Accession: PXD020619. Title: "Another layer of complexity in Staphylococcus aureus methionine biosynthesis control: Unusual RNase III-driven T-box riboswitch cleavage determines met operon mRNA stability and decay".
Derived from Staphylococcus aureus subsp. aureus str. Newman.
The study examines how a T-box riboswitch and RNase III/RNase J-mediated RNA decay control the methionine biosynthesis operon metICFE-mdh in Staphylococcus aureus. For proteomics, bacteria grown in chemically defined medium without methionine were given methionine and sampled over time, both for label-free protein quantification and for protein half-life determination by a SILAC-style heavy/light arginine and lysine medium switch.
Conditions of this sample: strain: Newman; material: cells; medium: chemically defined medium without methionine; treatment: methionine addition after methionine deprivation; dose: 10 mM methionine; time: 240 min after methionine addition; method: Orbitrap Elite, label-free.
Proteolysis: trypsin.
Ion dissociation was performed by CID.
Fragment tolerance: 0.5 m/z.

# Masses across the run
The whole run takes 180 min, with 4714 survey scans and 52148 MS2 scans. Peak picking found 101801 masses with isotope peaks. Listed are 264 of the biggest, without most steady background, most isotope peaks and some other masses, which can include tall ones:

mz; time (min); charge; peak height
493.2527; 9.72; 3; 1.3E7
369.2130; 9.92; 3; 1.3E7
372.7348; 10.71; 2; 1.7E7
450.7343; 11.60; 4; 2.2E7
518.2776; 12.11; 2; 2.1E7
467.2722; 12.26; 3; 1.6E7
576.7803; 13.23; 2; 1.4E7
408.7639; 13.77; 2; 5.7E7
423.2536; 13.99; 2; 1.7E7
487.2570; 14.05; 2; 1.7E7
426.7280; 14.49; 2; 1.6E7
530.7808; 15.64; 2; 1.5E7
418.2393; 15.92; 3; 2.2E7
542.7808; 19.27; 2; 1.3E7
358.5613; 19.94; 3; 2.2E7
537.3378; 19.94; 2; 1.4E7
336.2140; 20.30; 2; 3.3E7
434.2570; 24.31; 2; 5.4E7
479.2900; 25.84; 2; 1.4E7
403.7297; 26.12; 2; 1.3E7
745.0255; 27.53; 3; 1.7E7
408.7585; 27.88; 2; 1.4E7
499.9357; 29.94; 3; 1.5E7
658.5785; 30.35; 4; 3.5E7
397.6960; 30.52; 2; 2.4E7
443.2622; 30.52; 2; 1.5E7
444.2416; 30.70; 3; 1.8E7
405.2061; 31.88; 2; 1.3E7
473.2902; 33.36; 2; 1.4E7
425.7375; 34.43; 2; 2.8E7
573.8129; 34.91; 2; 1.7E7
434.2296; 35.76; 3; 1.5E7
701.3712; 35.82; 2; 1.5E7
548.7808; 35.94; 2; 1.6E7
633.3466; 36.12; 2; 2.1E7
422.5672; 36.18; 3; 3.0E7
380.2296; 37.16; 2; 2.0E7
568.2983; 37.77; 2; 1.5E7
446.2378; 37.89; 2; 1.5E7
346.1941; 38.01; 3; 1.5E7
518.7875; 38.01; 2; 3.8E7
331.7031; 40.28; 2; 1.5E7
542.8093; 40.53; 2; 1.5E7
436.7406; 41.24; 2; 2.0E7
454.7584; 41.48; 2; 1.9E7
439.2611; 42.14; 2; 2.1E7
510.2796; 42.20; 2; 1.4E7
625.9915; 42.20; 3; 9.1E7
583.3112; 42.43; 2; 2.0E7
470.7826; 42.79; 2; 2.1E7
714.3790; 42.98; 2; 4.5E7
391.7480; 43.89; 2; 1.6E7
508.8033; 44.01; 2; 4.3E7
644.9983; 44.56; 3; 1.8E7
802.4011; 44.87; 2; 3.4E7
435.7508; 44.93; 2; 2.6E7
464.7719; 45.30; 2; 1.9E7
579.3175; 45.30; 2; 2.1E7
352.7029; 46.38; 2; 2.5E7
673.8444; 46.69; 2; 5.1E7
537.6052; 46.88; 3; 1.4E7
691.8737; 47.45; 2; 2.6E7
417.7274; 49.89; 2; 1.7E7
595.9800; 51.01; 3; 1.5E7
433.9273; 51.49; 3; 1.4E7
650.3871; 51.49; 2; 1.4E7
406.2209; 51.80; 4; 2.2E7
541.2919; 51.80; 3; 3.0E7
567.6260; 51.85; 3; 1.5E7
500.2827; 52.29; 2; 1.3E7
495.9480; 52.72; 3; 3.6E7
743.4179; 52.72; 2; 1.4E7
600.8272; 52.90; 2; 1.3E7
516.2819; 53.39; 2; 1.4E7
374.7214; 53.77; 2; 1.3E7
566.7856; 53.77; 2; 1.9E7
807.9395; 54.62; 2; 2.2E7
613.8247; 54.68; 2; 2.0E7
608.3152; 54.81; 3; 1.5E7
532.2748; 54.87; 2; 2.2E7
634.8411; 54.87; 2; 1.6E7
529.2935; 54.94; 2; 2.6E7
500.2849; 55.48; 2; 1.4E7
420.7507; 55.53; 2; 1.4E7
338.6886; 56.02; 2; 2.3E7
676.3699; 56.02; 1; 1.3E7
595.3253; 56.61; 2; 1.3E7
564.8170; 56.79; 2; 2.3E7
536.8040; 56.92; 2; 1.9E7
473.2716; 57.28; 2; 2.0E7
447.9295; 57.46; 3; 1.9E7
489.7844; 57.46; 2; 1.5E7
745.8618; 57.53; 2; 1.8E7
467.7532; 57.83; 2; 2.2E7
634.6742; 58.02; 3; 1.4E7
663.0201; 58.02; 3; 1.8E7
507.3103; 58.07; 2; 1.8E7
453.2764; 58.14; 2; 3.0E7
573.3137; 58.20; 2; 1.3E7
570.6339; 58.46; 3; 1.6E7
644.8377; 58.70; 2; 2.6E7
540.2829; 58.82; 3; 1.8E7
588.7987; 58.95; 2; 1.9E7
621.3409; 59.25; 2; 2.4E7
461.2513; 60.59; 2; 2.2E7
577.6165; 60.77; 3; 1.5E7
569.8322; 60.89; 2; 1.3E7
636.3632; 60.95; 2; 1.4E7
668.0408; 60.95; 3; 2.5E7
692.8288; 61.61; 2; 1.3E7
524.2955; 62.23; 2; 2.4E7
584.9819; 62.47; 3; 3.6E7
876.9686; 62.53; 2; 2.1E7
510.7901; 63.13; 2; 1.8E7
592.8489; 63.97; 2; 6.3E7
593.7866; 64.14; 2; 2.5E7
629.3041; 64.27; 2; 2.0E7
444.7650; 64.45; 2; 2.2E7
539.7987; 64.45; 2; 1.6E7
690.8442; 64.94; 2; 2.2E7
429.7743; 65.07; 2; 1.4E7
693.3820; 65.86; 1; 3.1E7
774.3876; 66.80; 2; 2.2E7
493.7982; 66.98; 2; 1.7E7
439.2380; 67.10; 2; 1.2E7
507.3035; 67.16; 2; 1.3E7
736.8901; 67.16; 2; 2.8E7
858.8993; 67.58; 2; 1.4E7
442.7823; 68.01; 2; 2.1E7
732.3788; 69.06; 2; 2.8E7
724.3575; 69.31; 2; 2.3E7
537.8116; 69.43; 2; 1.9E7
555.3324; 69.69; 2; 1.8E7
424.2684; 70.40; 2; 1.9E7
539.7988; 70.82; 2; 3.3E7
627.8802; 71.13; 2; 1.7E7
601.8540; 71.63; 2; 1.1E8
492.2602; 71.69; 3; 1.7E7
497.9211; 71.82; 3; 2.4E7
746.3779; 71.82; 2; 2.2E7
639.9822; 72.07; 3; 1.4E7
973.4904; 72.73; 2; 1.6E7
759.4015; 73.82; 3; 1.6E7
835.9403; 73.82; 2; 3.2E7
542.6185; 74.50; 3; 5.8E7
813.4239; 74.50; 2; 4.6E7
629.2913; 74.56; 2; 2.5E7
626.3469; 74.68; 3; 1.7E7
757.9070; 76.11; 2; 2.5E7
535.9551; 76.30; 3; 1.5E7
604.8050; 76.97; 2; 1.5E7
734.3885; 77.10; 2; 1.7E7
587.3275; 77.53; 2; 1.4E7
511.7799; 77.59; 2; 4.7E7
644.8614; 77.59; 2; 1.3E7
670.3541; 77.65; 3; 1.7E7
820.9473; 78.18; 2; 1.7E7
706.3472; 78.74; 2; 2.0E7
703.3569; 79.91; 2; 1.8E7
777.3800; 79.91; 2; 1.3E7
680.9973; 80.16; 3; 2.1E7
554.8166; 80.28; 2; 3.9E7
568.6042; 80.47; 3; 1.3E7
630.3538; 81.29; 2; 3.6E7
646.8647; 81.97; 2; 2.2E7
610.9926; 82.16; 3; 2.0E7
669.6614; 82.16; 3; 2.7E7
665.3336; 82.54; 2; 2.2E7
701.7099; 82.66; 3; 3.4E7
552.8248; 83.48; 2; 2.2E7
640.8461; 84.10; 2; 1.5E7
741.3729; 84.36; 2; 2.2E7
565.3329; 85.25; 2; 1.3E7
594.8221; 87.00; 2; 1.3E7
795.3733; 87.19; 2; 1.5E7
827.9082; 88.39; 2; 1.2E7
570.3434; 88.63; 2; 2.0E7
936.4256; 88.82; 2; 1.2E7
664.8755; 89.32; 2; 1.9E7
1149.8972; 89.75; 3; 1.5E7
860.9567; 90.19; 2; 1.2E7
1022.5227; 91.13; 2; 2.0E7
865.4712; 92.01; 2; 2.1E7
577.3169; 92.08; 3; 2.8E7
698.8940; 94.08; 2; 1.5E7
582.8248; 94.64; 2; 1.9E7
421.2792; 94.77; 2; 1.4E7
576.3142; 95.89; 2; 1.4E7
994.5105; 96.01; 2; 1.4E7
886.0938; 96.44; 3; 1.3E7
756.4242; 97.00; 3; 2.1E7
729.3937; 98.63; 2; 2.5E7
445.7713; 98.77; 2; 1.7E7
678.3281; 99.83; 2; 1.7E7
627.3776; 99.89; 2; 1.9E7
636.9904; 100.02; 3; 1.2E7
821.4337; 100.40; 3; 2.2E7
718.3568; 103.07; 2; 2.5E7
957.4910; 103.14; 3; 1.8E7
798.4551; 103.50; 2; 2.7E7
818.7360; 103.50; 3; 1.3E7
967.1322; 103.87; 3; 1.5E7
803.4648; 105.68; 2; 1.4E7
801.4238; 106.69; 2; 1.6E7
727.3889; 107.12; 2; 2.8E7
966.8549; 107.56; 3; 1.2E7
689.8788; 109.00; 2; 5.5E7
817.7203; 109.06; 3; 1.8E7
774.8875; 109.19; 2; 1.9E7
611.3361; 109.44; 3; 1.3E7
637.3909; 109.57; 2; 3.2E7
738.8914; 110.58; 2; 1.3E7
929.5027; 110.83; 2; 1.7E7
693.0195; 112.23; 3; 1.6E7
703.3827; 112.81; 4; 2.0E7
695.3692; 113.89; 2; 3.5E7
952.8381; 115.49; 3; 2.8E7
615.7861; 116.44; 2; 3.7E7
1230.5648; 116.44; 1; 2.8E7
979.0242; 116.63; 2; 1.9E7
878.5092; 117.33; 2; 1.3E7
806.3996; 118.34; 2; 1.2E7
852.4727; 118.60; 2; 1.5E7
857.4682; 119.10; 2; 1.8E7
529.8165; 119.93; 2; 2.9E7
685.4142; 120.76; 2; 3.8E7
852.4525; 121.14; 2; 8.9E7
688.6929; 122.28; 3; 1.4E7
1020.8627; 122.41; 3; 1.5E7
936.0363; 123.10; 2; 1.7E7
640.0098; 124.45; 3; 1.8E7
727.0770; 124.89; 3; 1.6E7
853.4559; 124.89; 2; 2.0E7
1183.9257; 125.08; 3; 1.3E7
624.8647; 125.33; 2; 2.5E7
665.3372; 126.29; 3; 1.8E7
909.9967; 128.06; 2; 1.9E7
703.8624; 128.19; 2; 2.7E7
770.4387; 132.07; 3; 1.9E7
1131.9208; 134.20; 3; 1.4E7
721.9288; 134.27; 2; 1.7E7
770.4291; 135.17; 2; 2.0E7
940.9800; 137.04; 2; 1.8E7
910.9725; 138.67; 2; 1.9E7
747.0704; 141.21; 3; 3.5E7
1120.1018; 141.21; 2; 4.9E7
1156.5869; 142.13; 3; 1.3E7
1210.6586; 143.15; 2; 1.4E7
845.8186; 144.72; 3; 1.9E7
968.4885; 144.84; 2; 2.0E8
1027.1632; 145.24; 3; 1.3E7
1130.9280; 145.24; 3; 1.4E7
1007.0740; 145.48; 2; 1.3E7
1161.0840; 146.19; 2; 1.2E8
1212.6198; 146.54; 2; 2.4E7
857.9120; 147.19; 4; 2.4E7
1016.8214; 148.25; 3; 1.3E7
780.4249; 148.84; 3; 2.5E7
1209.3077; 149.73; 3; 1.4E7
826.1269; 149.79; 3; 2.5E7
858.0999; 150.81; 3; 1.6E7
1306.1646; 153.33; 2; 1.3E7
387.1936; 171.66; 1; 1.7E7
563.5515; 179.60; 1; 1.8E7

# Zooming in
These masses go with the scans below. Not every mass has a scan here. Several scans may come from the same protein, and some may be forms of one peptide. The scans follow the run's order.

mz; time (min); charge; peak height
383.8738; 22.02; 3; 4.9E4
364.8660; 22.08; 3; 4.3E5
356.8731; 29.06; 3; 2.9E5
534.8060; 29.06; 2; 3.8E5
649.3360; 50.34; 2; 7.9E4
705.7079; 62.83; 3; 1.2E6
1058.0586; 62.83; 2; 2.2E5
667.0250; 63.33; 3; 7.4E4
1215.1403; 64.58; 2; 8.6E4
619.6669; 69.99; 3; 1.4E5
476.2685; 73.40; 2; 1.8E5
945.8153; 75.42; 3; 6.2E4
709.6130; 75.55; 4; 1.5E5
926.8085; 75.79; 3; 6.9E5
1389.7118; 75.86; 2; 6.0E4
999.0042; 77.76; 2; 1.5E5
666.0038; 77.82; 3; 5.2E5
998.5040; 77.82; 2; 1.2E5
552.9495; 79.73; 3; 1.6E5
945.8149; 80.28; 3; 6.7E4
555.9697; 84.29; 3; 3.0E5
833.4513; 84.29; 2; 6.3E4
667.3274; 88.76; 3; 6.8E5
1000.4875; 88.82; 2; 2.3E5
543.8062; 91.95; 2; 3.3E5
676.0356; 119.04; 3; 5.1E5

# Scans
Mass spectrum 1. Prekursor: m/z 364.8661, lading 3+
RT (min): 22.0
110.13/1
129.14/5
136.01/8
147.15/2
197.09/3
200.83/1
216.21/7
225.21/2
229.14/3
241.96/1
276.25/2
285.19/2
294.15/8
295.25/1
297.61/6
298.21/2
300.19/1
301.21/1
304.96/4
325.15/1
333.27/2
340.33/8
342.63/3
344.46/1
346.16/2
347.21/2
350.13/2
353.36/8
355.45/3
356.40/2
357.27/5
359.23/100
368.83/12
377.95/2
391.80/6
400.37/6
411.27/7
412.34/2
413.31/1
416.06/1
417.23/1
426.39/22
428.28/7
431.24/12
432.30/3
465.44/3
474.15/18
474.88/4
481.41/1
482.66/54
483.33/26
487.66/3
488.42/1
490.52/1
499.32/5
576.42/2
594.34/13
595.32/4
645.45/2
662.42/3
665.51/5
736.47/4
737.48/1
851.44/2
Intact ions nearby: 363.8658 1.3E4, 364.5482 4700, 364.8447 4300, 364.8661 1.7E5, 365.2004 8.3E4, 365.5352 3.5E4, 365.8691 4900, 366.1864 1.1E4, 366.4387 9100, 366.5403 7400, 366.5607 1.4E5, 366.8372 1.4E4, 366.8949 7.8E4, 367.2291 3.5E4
Peptide: KLDAAYHFK (prob. 99%)
Annotation:
mz,ion
294.15,y2
431.24,y3
216.21,y3(2+)
594.34,y4
297.61,y4(2+)
665.51,y5
333.27,y5(2+)
736.47,y6
368.83,y6(2+)
851.44,y7
426.39,y7(2+)
482.66,y8(2+)
357.27,b3
428.28,b4
499.32,b5
662.42,b6
129.14,y1-18
225.21,b2-17
411.27,b4-17
359.23,precursor-18(3+)
136.01,imm Y
412.34,b4-17+i
432.30,y3+i
595.32,y4+i
737.48,y6+i

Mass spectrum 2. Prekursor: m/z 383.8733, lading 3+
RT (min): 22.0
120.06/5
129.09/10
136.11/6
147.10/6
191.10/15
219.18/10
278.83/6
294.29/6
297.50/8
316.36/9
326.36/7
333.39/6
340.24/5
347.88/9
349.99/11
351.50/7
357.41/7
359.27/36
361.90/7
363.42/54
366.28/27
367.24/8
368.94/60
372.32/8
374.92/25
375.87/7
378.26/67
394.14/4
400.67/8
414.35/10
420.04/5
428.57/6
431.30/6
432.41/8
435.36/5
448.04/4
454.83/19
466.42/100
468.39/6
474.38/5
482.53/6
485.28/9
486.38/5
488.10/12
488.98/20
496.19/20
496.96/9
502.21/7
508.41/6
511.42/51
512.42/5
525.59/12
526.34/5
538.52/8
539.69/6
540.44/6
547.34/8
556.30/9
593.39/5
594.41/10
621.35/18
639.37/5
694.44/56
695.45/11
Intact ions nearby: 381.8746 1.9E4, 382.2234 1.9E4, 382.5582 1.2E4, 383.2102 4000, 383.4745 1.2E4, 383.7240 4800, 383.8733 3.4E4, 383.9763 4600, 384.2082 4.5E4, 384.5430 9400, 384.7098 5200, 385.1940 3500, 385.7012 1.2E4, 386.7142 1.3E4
Against scan 1, the neutral mass is about 57.02 Da heavier. Recurring here: that scan's y2, y3, y4, y5(2+) and y6(2+). Shifted by that mass, divided by the ion's charge: scan 1's b3 to 414.35, b4 to 485.28, b5 to 556.30, y7(2+) to 454.83, y8(2+) to 511.42.
Peptide: KLD[Carbamidomethyl]AAYHFK (prob. 70%); something unlisted (prob. 30%)
Annotation:
mz,ion
147.10,y1
294.29,y2
431.30,y3
594.41,y4
333.39,y5(2+)
368.94,y6(2+)
454.83,y7(2+)
511.42,y8(2+)
414.35,b3
485.28,b4
556.30,b5
278.83,b5(2+)
129.09,y1-18
378.26,precursor-18(3+)
120.06,imm F
136.11,imm Y

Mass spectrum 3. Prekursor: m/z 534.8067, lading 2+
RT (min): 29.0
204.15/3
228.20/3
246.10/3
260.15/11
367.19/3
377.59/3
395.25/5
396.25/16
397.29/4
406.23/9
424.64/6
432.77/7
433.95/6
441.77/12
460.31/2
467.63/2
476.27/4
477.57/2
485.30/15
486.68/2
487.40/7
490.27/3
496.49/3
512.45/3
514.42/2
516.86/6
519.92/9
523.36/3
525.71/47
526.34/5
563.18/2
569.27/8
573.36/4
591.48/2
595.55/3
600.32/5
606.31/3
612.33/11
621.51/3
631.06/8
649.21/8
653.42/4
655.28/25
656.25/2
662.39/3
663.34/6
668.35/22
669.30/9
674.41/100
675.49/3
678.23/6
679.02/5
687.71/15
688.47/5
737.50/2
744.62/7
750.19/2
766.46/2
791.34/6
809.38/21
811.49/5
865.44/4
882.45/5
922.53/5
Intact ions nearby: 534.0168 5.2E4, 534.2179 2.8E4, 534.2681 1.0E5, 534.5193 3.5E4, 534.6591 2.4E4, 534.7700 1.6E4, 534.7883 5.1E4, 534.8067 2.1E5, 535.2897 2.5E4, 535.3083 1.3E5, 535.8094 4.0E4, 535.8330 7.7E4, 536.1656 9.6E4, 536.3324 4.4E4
Peptide: VSAHTLAELK (prob. 99%)
Annotation:
mz,ion
260.15,y2
460.31,y4
573.36,y5
674.41,y6
811.49,y7
406.23,y7(2+)
882.45,y8
441.77,y8(2+)
485.30,y9(2+)
395.25,b4
809.38,b8
922.53,b9
865.44,y8-17
662.39,b7-18
791.34,b8-18
367.19,a4
525.71,precursor-18(2+)
675.49,y6+i

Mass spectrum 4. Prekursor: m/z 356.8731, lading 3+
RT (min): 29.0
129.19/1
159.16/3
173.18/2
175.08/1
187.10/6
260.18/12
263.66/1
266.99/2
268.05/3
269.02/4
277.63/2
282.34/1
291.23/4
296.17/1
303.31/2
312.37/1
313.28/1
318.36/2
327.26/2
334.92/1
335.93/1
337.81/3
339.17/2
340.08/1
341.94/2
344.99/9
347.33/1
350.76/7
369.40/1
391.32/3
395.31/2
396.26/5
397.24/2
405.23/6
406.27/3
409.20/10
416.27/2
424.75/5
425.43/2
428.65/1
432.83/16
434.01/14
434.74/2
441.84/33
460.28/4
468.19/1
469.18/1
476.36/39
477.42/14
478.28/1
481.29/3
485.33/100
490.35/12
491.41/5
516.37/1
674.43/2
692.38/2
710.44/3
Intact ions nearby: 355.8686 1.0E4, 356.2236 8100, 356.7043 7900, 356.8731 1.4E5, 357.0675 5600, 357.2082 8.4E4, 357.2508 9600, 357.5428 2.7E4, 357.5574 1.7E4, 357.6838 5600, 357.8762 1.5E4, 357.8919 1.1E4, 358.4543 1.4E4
Same neutral mass as scan 3, at another charge and at about the same time. The peaks in common include that scan's y2, y4, y8(2+) and y9(2+).
Peptide: VSAHTLAELK (prob. 99%)
Annotation:
mz,ion
260.18,y2
460.28,y4
337.81,y6(2+)
441.84,y8(2+)
485.33,y9(2+)
187.10,b2
405.23,b8(2+)
432.83,y8-18(2+)
476.36,y9-18(2+)
159.16,a2

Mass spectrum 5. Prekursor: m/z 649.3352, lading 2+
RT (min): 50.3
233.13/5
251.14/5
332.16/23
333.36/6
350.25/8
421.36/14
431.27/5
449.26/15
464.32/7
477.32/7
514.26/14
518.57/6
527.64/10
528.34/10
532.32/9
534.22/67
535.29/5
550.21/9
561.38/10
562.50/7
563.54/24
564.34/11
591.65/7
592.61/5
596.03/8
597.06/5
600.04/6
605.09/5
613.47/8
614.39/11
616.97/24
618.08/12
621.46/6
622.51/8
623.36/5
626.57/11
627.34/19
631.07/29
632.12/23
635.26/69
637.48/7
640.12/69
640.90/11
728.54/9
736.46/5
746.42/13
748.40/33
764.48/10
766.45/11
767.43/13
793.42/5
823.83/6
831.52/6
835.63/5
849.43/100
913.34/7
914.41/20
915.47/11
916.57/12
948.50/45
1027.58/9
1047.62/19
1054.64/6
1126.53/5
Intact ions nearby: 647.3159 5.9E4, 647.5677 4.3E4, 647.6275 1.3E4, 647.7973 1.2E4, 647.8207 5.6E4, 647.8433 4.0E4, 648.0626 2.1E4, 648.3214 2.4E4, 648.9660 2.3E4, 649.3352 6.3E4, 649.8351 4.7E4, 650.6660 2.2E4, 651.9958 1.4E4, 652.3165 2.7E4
Peptide: YSVVTITGENSK (prob. 99%)
Annotation:
mz,ion
477.32,y4
534.22,y5
635.26,y6
748.40,y7
849.43,y8
948.50,y9
1047.62,y10
251.14,b2
350.25,b3
449.26,b4
550.21,b5
764.48,b7
831.52,y8-18
233.13,b2-18
332.16,b3-18
431.27,b4-18
532.32,b5-18
746.42,b7-18
736.46,a7
793.42,a8
640.12,precursor-18(2+)
535.29,y5+i

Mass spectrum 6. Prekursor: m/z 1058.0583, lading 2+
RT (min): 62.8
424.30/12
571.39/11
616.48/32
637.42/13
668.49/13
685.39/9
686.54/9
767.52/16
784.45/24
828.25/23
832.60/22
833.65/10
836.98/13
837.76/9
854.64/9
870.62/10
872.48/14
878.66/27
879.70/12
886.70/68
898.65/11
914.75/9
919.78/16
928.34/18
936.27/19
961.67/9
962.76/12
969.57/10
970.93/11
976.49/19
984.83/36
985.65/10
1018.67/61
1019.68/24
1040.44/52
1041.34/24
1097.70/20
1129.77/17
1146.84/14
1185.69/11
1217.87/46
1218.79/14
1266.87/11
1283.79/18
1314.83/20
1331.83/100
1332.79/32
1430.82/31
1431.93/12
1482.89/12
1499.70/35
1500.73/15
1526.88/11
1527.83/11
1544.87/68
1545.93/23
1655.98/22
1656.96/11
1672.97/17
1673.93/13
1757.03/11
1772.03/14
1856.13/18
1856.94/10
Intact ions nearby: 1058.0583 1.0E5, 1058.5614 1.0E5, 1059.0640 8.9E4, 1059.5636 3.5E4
Peptide: FPVVQNVNAQGETDKEVIK (prob. 99%)
Annotation:
mz,ion
616.48,y5
832.60,y7
961.67,y8
1018.67,y9
1146.84,y10
1217.87,y11
1331.83,y12
1430.82,y13
1544.87,y14
1672.97,y15
836.98,y15(2+)
1772.03,y16
886.70,y16(2+)
936.27,y17(2+)
984.83,y18(2+)
571.39,b5
685.39,b6
784.45,b7
898.65,b8
969.57,b9
1097.70,b10
1283.79,b12
1499.70,b14
1757.03,b16
1856.13,b17
1526.88,y14-18
1655.98,y15-17
668.49,b6-17
767.52,b7-17
1482.89,b14-17
870.62,a8
833.65,y7+i
1019.68,y9+i
1218.79,y11+i
1332.79,y12+i
1431.93,y13+i
1500.73,b14+i
1545.93,y14+i
1656.96,y15-17+i
1673.93,y15+i
1856.94,b17+i

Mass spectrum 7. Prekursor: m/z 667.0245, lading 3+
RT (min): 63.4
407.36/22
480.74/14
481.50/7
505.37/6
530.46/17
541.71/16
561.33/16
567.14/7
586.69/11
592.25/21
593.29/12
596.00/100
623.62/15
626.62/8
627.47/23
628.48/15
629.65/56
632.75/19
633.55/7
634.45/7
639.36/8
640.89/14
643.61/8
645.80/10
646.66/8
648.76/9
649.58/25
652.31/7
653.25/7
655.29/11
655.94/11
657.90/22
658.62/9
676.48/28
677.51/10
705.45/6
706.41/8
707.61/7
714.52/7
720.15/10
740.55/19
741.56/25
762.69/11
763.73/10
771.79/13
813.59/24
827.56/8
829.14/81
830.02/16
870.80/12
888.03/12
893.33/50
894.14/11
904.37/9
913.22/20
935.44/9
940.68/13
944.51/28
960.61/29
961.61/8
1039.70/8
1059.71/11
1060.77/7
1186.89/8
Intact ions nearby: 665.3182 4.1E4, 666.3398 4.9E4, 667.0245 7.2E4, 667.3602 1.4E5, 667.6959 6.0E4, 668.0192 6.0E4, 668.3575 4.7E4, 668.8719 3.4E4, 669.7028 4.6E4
Peptide: LTKDQQLIVFHDATVDR (prob. 99%)
Annotation:
mz,ion
561.33,y5
676.48,y6
813.59,y7
407.36,y7(2+)
960.61,y8
1059.71,y9
530.46,y9(2+)
643.61,y11(2+)
771.79,y13(2+)
829.14,y14(2+)
893.33,y15(2+)
596.00,y15(3+)
629.65,y16(3+)
714.52,b6
827.56,b7
940.68,b8
1039.70,b9
1186.89,b10
720.15,b12(2+)
913.22,b16(2+)
634.45,y11-18(2+)
480.74,y8(2+) or b12(3+)
677.51,y6+i
961.61,y8+i
1060.77,y9+i

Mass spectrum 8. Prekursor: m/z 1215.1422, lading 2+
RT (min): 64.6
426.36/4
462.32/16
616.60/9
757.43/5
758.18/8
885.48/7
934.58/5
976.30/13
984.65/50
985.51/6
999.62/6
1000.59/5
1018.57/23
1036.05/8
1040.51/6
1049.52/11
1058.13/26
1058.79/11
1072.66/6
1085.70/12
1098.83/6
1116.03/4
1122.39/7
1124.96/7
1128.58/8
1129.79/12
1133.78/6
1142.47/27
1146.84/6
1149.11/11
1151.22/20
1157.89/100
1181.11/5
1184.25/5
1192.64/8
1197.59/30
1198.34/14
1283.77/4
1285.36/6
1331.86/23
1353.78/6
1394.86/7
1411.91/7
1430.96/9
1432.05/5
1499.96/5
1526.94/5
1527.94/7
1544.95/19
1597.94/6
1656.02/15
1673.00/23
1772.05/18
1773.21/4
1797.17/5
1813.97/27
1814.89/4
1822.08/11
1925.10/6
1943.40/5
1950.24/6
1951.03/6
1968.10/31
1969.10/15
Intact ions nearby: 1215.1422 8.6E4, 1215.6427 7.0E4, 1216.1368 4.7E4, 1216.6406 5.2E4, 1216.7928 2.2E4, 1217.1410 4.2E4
Compared with scan 6, the neutral mass is about 314.17 Da heavier. Shared peaks include that scan's y9, y10, y12, y13, y14, y15, y16 and y18(2+). Shifted by that mass: scan 6's b5 to 885.48 (b8 here), b6 to 999.62 (b9 here), b7 to 1098.83 (b10 here), b9 to 1283.77 (b12 here), b10 to 1411.91 (b13 here).
Peptide: DAKFPVVQNVNAQGETDKEVIK (prob. 99%)
Annotation:
mz,ion
616.60,y5
1018.57,y9
1146.84,y10
1331.86,y12
1430.96,y13
1544.95,y14
1673.00,y15
1772.05,y16
1968.10,y18
984.65,y18(2+)
1058.13,y19(2+)
1122.39,y20(2+)
1157.89,y21(2+)
462.32,b4
757.43,b7
885.48,b8
999.62,b9
1098.83,b10
1283.77,b12
1411.91,b13
1597.94,b15
1813.97,b17
1085.70,b20(2+)
1142.47,b21(2+)
1129.79,y10-17
1526.94,y14-18
1527.94,y14-17
1656.02,y15-17
1950.24,y18-18
1394.86,b13-17
1925.10,b18-17
1432.05,y13+i
1773.21,y16+i
1814.89,b17+i
1969.10,y18+i

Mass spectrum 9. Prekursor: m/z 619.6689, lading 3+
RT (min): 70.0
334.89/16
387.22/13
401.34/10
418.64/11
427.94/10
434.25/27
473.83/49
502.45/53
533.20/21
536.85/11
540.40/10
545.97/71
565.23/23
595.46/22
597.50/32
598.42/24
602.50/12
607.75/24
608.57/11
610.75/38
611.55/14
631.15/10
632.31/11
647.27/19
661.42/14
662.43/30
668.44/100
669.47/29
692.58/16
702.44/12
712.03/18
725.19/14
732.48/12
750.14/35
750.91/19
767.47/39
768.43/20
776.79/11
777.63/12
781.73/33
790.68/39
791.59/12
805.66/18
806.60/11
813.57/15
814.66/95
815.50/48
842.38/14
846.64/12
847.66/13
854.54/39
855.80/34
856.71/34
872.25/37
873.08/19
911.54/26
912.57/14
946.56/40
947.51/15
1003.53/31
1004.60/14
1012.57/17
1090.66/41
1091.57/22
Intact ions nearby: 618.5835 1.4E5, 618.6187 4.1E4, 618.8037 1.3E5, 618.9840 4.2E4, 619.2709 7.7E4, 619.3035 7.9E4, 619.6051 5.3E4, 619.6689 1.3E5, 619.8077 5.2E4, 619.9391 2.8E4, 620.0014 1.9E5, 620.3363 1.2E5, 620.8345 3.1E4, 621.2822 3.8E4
Peptide: RVMPLAVSGPFHSSLMK (prob. 99%)
Annotation:
mz,ion
702.44,y6
946.56,y8
473.83,y8(2+)
1003.53,y9
502.45,y9(2+)
1090.66,y10
545.97,y10(2+)
595.46,y11(2+)
631.15,y12(2+)
387.22,b3
597.50,b5
668.44,b6
334.89,b6(2+)
767.47,b7
854.54,b8
427.94,b8(2+)
911.54,b9
790.68,b15(2+)
855.80,b16(2+)
669.47,b6+i
768.43,b7+i
912.57,b9+i
947.51,y8+i
1004.60,y9+i
1091.57,y10+i

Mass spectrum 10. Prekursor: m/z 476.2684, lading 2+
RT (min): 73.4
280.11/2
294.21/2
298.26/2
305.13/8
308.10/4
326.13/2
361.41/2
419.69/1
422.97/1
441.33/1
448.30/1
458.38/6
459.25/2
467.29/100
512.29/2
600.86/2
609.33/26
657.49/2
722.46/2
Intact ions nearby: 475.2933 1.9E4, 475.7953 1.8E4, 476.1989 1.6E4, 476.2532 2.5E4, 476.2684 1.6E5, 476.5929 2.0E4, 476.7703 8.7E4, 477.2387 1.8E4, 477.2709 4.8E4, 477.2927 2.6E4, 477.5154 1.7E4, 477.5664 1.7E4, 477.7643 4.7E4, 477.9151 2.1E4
Peptide: QTIPAFFK (prob. 99%)
Annotation:
mz,ion
294.21,y2
609.33,y5
305.13,y5(2+)
326.13,b3-17
467.29,precursor-18(2+)

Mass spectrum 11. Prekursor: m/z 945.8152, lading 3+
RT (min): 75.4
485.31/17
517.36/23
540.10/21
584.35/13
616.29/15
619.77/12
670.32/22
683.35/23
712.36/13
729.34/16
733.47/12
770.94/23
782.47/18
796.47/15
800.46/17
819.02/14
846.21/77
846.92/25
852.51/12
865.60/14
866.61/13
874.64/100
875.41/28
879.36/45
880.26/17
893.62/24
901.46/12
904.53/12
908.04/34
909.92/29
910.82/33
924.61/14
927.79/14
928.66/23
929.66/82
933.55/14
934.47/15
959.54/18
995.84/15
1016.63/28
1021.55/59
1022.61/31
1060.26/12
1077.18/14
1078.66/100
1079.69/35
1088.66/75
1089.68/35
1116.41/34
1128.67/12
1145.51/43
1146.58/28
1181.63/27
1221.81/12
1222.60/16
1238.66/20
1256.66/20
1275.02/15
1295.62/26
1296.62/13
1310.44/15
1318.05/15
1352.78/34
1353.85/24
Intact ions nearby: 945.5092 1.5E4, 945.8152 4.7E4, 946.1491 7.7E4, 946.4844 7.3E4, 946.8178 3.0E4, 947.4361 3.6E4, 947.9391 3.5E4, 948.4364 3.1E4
Peptide: SLSSDDKIIEPANINC[Carbamidomethyl]PGQIVVSGH[Carbamidomethyl]K (prob. 65%); something unlisted (prob. 35%)
Annotation:
mz,ion
485.31,y4
584.35,y5
683.35,y6
796.47,y7
924.61,y8
1078.66,y10
540.10,y10(2+)
1238.66,y11
1352.78,y12
874.64,y16(2+)
995.84,y18(2+)
1116.41,y20(2+)
1275.02,y23(2+)
959.54,b9
1088.66,b10
1256.66,b12
1077.18,b20(2+)
733.47,b7 or y13(2+)
879.36,b16(2+) or y24(3+)
1079.69,y10+i
1089.68,b10+i
1353.85,y12+i

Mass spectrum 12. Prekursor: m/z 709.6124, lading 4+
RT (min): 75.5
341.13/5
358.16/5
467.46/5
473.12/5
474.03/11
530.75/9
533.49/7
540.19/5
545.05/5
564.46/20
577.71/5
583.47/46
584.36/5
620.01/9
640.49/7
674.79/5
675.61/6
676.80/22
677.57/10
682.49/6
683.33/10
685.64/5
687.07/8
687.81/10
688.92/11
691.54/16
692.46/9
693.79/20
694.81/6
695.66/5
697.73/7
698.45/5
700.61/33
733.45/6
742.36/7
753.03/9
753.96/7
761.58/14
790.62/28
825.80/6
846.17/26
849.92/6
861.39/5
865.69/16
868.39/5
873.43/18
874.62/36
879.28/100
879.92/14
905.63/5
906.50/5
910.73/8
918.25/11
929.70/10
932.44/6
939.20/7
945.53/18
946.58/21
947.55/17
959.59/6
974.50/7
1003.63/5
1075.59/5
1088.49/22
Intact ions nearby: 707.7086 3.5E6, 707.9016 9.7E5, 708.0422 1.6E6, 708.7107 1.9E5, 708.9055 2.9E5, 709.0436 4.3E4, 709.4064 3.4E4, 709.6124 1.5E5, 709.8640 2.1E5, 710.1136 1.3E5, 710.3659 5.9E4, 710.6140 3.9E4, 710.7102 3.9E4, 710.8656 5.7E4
Peptide: SLSSDDKIIEPANINC[Carbamidomethyl]PGQIVVSGH[Carbamidomethyl]K (prob. 65%); something unlisted (prob. 35%)
Annotation:
mz,ion
341.13,y2
683.33,y6
825.80,y15(2+)
874.62,y16(2+)
583.47,y16(3+)
939.20,y17(2+)
959.59,b9
1088.49,b10
742.36,b14(2+)
879.92,b16(2+)
620.01,y11(2+) or b12-18(2+)
676.80,y12(2+) or b13-18(2+)
790.62,y14(2+) or b15-18(2+)

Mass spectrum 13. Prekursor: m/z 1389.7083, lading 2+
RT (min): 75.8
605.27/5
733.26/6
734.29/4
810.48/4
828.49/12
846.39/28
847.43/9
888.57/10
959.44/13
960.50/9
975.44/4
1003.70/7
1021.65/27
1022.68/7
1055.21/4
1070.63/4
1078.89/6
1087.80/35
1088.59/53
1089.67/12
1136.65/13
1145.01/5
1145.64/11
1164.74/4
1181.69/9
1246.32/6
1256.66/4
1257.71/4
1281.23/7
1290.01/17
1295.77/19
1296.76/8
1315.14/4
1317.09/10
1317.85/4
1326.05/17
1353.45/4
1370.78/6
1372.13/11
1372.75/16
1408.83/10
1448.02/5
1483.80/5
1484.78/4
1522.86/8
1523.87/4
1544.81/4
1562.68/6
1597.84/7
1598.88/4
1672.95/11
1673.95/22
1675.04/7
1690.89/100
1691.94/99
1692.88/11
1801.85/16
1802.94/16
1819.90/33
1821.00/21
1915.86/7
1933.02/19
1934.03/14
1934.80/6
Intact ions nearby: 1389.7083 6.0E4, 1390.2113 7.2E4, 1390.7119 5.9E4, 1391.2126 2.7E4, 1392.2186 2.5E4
Peptide: SLSSDDKIIEPANINC[Carbamidomethyl]PGQIVVSGHK (prob. 99%)
Annotation:
mz,ion
1021.65,y10
1181.69,y11
1295.77,y12
1408.83,y13
1522.86,y14
1690.89,y16
1819.90,y17
1933.02,y18
1087.80,y20(2+)
1246.32,y23(2+)
1290.01,y24(2+)
605.27,b6
733.26,b7
846.39,b8
959.44,b9
1088.59,b10
1256.66,b12
1370.78,b13
1483.80,b14
1597.84,b15
1003.70,y10-18
1164.74,y11-17
1672.95,y16-18
1673.95,y16-17
1801.85,y17-18
828.49,b8-18
1070.63,b10-18
734.29,b7+i
847.43,b8+i
960.50,b9+i
1022.68,y10+i
1089.67,b10+i
1296.76,y12+i
1484.78,b14+i
1523.87,y14+i
1598.88,b15+i
1675.04,y16-17+i
1691.94,y16+i
1821.00,y17+i
1934.03,y18+i

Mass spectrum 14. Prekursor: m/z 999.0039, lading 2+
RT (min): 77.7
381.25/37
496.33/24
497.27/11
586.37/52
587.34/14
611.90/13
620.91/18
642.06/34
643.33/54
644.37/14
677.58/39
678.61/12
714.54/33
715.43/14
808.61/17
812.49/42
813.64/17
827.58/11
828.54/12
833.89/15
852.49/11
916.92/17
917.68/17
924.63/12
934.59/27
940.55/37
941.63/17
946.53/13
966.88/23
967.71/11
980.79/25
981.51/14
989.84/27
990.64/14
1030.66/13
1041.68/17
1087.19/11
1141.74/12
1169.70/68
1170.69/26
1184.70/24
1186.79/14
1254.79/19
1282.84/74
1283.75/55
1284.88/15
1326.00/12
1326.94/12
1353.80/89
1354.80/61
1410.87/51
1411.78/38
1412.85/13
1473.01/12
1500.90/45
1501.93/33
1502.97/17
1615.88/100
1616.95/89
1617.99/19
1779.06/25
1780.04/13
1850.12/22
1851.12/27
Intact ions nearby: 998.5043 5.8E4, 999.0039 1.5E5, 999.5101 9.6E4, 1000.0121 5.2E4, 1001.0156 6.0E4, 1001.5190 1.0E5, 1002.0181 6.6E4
Peptide: GGMALRPEQTQLAFDYAK via the M+1 peak (prob. 99%)
Annotation:
mz,ion
381.25,y3
496.33,y4
643.33,y5
714.54,y6
827.58,y7
1184.70,y10
1410.87,y12
586.37,b6
812.49,b8
940.55,b9
1041.68,b10
1169.70,b11
1282.84,b12
642.06,b12(2+)
1353.80,b13
677.58,b13(2+)
1500.90,b14
1615.88,b15
808.61,b15(2+)
1779.06,b16
1850.12,b17
1254.79,a12
989.84,precursor-18(2+)
497.27,y4+i
587.34,b6+i
644.37,y5+i
715.43,y6+i
813.64,b8+i
941.63,b9+i
1170.69,b11+i
1283.75,b12+i
1354.80,b13+i
1411.78,y12+i
1501.93,b14+i
1616.95,b15+i
1780.04,b16+i
1851.12,b17+i

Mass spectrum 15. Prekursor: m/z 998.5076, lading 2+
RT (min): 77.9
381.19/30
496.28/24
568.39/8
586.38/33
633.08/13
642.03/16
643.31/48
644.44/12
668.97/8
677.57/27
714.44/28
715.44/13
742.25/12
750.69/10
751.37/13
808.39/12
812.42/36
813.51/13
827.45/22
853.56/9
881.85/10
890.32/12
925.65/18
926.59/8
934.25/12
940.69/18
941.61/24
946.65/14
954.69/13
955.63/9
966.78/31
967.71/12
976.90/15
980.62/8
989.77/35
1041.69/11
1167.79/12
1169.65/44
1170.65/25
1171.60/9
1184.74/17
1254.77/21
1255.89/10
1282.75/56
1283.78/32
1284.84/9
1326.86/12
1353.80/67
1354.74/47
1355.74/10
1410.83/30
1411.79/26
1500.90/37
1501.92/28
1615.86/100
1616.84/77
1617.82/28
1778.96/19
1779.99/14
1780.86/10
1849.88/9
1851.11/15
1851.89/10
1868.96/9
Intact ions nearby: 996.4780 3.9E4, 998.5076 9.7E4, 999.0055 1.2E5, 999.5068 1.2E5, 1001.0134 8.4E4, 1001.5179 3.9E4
Peptide: GGMALRPEQTQLAFDYAK (prob. 90%)
Annotation:
mz,ion
381.19,y3
496.28,y4
643.31,y5
714.44,y6
827.45,y7
1184.74,y10
1410.83,y12
941.61,y16(2+)
586.38,b6
812.42,b8
1041.69,b10
1169.65,b11
1282.75,b12
642.03,b12(2+)
1353.80,b13
677.57,b13(2+)
1500.90,b14
1615.86,b15
1778.96,b16
1849.88,b17
925.65,b17(2+)
568.39,b6-18
1254.77,a12
989.77,precursor-18(2+)
644.44,y5+i
715.44,y6+i
813.51,b8+i
1170.65,b11+i
1283.78,b12+i
1354.74,b13+i
1411.79,y12+i
1501.92,b14+i
1616.84,b15+i
1779.99,b16+i

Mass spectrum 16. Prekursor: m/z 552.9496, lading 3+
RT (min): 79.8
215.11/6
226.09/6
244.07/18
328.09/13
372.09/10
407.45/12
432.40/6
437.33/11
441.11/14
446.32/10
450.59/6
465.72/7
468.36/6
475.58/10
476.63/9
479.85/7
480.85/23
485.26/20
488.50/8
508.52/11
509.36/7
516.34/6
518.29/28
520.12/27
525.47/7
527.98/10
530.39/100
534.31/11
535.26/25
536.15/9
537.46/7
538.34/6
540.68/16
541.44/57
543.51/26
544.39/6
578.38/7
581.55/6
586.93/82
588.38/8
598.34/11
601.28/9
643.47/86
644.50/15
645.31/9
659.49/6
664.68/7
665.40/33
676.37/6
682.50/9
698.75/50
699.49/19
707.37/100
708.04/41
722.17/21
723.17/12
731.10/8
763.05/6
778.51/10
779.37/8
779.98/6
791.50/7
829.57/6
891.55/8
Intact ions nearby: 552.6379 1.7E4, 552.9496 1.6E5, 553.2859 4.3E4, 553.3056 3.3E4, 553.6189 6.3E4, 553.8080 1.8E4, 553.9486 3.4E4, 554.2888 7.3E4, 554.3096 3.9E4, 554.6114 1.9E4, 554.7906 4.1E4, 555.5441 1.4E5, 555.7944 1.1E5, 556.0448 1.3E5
Relative to scan 7, the neutral mass is about 342.22 Da lighter. The peaks in common include that scan's y6, y7(2+), y9(2+) and y11(2+). Moved by the same mass: scan 7's b6 to 372.09 (b3 here), b7 to 485.26 (b4 here), b8 to 598.34 (b5 here).
Peptide: DQQLIVFHDATVDR (prob. 99%)
Annotation:
mz,ion
676.37,y6
407.45,y7(2+)
480.85,y8(2+)
530.39,y9(2+)
586.93,y10(2+)
643.47,y11(2+)
707.37,y12(2+)
244.07,b2
372.09,b3
485.26,b4
598.34,b5
226.09,b2-18

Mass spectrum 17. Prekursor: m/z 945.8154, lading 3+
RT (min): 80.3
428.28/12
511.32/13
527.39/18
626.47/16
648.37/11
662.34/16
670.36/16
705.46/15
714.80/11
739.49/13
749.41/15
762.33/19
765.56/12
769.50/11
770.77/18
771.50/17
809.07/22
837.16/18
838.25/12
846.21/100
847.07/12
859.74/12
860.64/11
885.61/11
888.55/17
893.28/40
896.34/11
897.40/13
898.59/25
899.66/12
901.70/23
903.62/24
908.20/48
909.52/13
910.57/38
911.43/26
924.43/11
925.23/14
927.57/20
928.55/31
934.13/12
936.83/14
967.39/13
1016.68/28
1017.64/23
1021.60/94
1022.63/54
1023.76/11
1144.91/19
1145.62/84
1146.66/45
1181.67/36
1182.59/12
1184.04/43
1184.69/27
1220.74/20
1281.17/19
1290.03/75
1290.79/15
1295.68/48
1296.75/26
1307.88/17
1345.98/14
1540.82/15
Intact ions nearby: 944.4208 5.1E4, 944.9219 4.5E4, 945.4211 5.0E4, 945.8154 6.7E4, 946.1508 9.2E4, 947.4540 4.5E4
Against scan 13, this peptide measures about 57.02 Da heavier. Shared peaks include scan 13's y10, y11, y12 and y24(2+). Moved by the same mass: scan 13's b6 to 662.34, b8 to 903.62, b9 to 1016.68, b10 to 1145.62, b14 to 1540.82.
Peptide: [Carbamidomethyl]-SLSSDDKIIEPANINC[Carbamidomethyl]PGQIVVSGHK (prob. 75%); something unlisted (prob. 25%)
Annotation:
mz,ion
428.28,y4
527.39,y5
626.47,y6
739.49,y7
924.43,y9
1021.60,y10
511.32,y10(2+)
1181.67,y11
1295.68,y12
846.21,y16(2+)
910.57,y17(2+)
967.39,y18(2+)
1290.03,y24(2+)
662.34,b6
903.62,b8
1016.68,b9
1145.62,b10
1540.82,b14
908.20,b16(2+)
837.16,y16-18(2+)
901.70,y17-18(2+)
648.37,y12(2+) or b12-18(2+)
1022.63,y10+i
1146.66,b10+i
1182.59,y11+i
1296.75,y12+i

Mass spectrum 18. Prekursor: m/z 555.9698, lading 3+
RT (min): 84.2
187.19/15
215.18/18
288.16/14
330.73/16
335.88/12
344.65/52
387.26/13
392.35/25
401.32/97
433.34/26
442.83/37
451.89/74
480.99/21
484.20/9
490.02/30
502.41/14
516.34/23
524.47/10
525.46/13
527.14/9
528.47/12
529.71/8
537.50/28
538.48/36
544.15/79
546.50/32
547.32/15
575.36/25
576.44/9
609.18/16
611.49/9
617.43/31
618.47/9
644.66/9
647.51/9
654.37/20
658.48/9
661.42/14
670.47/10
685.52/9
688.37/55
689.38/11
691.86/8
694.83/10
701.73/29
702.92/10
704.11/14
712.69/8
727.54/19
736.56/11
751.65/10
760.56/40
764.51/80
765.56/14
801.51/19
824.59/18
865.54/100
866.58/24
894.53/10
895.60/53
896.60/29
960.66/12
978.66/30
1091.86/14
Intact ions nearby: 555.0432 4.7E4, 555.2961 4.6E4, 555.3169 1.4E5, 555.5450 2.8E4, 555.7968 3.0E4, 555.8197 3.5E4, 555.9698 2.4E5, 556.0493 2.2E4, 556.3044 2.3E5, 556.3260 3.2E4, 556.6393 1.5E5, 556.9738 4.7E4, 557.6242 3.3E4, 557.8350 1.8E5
Peptide: GHAHTAILTFDELLK (prob. 99%)
Annotation:
mz,ion
187.19,y3(2+)
502.41,y4
617.43,y5
764.51,y6
865.54,y7
433.34,y7(2+)
978.66,y8
490.02,y8(2+)
546.50,y9(2+)
736.56,y13(2+)
575.36,b6
288.16,b6(2+)
688.37,b7
344.65,b7(2+)
801.51,b8
401.32,b8(2+)
451.89,b9(2+)
525.46,b10(2+)
647.51,b12(2+)
704.11,b13(2+)
760.56,b14(2+)
960.66,y8-18
335.88,b7-18(2+)
392.35,b8-18(2+)
442.83,b9-18(2+)
516.34,b10-18(2+)
751.65,b14-18(2+)
576.44,b6+i
618.47,y5+i
689.38,b7+i
765.56,y6+i
866.58,y7+i

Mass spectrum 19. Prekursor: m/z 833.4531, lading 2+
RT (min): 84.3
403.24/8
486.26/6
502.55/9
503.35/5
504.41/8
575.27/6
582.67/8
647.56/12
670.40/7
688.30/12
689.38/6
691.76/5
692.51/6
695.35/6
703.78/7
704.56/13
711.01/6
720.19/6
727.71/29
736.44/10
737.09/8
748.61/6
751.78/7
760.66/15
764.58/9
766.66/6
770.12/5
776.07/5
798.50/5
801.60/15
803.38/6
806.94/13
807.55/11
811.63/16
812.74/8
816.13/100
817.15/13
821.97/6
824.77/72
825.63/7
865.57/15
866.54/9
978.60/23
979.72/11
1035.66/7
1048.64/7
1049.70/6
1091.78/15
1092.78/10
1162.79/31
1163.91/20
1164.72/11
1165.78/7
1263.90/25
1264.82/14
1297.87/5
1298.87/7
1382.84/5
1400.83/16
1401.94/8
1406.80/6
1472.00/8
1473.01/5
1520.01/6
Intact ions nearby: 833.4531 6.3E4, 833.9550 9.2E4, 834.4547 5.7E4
Same neutral mass as scan 18, in a different charge state and at about the same time. Shared peaks include scan 18's b8, b12(2+), b14(2+), y4, y6, y7, y8 and y13(2+).
Peptide: GHAHTAILTFDELLK (prob. 99%)
Annotation:
mz,ion
502.55,y4
764.58,y6
865.57,y7
978.60,y8
1091.78,y9
1162.79,y10
1263.90,y11
1400.83,y12
1472.00,y13
736.44,y13(2+)
403.24,b4
504.41,b5
575.27,b6
801.60,b8
1049.70,b10
1164.72,b11
647.56,b12(2+)
1406.80,b13
1520.01,b14
760.66,b14(2+)
1382.84,y12-18
727.71,y13-18(2+)
486.26,b5-18
670.40,b7-18
824.77,precursor-18(2+)
866.54,y7+i
979.72,y8+i
1092.78,y9+i
1163.91,y10+i
1165.78,b11+i
1264.82,y11+i
1401.94,y12+i
1473.01,y13+i

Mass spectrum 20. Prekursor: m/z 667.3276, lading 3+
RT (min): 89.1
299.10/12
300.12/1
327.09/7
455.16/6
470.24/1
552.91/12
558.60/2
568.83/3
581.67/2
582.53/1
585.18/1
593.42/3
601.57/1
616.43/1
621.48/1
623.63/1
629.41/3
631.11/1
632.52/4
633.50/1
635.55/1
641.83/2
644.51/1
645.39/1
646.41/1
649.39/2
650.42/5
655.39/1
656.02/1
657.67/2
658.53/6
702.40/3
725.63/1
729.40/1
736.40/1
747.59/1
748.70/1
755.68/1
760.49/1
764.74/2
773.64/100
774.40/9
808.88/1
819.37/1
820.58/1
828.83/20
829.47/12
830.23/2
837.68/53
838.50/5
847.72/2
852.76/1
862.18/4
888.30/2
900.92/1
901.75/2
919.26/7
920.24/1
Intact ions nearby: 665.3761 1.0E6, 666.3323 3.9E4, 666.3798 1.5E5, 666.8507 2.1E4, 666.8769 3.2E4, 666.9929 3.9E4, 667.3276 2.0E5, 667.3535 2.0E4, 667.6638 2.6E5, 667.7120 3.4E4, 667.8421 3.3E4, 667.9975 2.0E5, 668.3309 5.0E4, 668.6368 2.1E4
Peptide: YYQPLAQTFQMPTHFK (prob. 99%)
Annotation:
mz,ion
629.41,y5
568.83,y9(2+)
773.64,y13(2+)
837.68,y14(2+)
327.09,b2
455.16,b3
299.10,a2
828.83,y14-18(2+) or y14-17(2+)

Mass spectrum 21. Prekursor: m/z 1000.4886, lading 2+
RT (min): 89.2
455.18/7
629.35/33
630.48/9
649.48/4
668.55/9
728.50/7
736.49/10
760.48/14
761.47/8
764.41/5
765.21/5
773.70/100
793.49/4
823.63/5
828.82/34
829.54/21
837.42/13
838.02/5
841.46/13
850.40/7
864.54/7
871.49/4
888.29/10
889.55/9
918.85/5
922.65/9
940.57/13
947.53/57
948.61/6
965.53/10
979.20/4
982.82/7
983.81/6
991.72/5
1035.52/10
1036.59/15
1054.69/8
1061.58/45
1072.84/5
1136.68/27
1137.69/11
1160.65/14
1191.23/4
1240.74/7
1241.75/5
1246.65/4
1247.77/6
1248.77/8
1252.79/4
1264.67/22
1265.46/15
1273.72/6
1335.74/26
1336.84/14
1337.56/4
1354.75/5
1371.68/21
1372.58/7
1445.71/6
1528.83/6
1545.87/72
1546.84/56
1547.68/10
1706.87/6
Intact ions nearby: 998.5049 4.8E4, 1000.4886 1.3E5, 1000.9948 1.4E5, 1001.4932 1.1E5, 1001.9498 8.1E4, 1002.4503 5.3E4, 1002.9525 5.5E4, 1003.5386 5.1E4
Same neutral mass as scan 20, at another charge and at about the same time. Recurring here: scan 20's b3, y5, y13(2+) and y14(2+).
Peptide: YYQPLAQTFQMPTHFK (prob. 99%)
Annotation:
mz,ion
629.35,y5
760.48,y6
1035.52,y8
1136.68,y9
1264.67,y10
1335.74,y11
668.55,y11(2+)
1545.87,y13
773.70,y13(2+)
837.42,y14(2+)
455.18,b3
736.49,b6
864.54,b7
965.53,b8
1240.74,b10
1371.68,b11
1706.87,b14
871.49,y7-17
1246.65,y10-18
1247.77,y10-17
1528.83,y13-17
764.41,y13-18(2+)
947.53,b8-18
1354.75,b11-17
991.72,precursor-18(2+)
630.48,y5+i
761.47,y6+i
1137.69,y9+i
1241.75,b10+i
1336.84,y11+i
1372.58,b11+i
1546.84,y13+i

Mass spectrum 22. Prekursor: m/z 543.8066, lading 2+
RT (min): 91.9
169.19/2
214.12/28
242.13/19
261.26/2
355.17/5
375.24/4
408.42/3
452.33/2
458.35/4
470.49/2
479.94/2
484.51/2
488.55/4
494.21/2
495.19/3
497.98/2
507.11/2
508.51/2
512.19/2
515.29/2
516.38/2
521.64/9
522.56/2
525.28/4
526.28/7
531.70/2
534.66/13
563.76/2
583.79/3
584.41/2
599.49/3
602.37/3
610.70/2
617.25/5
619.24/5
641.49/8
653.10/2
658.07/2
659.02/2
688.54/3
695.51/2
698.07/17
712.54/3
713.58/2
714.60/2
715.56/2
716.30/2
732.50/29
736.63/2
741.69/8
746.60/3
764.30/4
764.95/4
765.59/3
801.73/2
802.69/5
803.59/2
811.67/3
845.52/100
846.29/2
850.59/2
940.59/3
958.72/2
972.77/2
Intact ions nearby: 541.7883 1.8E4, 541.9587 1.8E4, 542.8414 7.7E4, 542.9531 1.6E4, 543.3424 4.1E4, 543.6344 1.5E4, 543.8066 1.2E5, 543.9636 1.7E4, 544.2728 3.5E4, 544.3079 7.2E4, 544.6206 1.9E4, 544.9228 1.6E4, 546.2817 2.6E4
Peptide: [Carbamidomethyl]-ALIDELVEK (prob. 80%); something unlisted (prob. 20%)
Annotation:
mz,ion
375.24,y3
732.50,y6
845.52,y7
958.72,y8
479.94,y8(2+)
242.13,b2
355.17,b3
712.54,b6
811.67,b7
214.12,a2
534.66,precursor-18(2+)

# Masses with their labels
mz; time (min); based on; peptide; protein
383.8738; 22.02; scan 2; KLD[Carbamidomethyl]AAYHFK (uncertain); Uncharacterized protein (A0A0H3KFR4), if the peptide is right
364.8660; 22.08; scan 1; KLDAAYHFK; Uncharacterized protein (A0A0H3KFR4)
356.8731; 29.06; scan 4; VSAHTLAELK; Uncharacterized protein (A0A0H3KFR4)
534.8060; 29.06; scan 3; VSAHTLAELK; Uncharacterized protein (A0A0H3KFR4)
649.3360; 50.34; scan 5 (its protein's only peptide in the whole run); YSVVTITGENSK; ABC transporter, ATP-binding protein (A0A0H3KHD4) (rests on one peptide)
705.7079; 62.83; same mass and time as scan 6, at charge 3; FPVVQNVNAQGETDKEVIK; fabD
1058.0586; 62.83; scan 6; FPVVQNVNAQGETDKEVIK; fabD
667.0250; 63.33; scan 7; LTKDQQLIVFHDATVDR; Uncharacterized protein (A0A0H3KFR4)
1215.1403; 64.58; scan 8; DAKFPVVQNVNAQGETDKEVIK; fabD
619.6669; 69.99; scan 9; RVMPLAVSGPFHSSLMK; fabD
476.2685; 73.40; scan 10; QTIPAFFK; Uncharacterized protein (A0A0H3KFR4)
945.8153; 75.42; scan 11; SLSSDDKIIEPANINC[Carbamidomethyl]PGQIVVSGH[Carbamidomethyl]K (uncertain); fabD, if the peptide is right
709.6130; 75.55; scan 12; SLSSDDKIIEPANINC[Carbamidomethyl]PGQIVVSGH[Carbamidomethyl]K (uncertain); fabD, if the peptide is right
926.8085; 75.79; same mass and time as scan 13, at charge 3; SLSSDDKIIEPANINC[Carbamidomethyl]PGQIVVSGHK; fabD
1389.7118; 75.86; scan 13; SLSSDDKIIEPANINC[Carbamidomethyl]PGQIVVSGHK; fabD
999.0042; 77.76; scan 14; GGMALRPEQTQLAFDYAK via the M+1 peak; Uncharacterized protein (A0A0H3KFR4)
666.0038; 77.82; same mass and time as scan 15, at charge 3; GGMALRPEQTQLAFDYAK; Uncharacterized protein (A0A0H3KFR4)
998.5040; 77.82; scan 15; GGMALRPEQTQLAFDYAK; Uncharacterized protein (A0A0H3KFR4)
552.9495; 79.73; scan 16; DQQLIVFHDATVDR; Uncharacterized protein (A0A0H3KFR4)
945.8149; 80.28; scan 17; [Carbamidomethyl]-SLSSDDKIIEPANINC[Carbamidomethyl]PGQIVVSGHK (uncertain); fabD, if the peptide is right
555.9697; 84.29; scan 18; GHAHTAILTFDELLK; Uncharacterized protein (A0A0H3KFR4)
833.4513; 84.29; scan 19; GHAHTAILTFDELLK; Uncharacterized protein (A0A0H3KFR4)
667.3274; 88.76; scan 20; YYQPLAQTFQMPTHFK; Uncharacterized protein (A0A0H3KFR4)
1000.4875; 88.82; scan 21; YYQPLAQTFQMPTHFK; Uncharacterized protein (A0A0H3KFR4)
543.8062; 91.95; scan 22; [Carbamidomethyl]-ALIDELVEK (uncertain); fabD, if the peptide is right
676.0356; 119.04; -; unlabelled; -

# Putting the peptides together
- Scans 1, 3, 4, 7, 10, 14, 15, 16, 18, 19, 20 and 21: 8 peptides of Uncharacterized protein (NWMN_0984, A0A0H3KFR4). These scans cover residues 35-42, 53-70, 83-99, 107-125, 135-149 and 233-248 of its 308 residues. Scan 2 may belong here too.
- Scans 6, 8, 9 and 13: 4 peptides of Malonyl CoA-acyl carrier protein transacylase (fabD, Q93QD4). These scans cover residues 146-171, 188-204 and 221-242 of its 308 residues. Scans 11, 12, 17 and 22 may belong here too.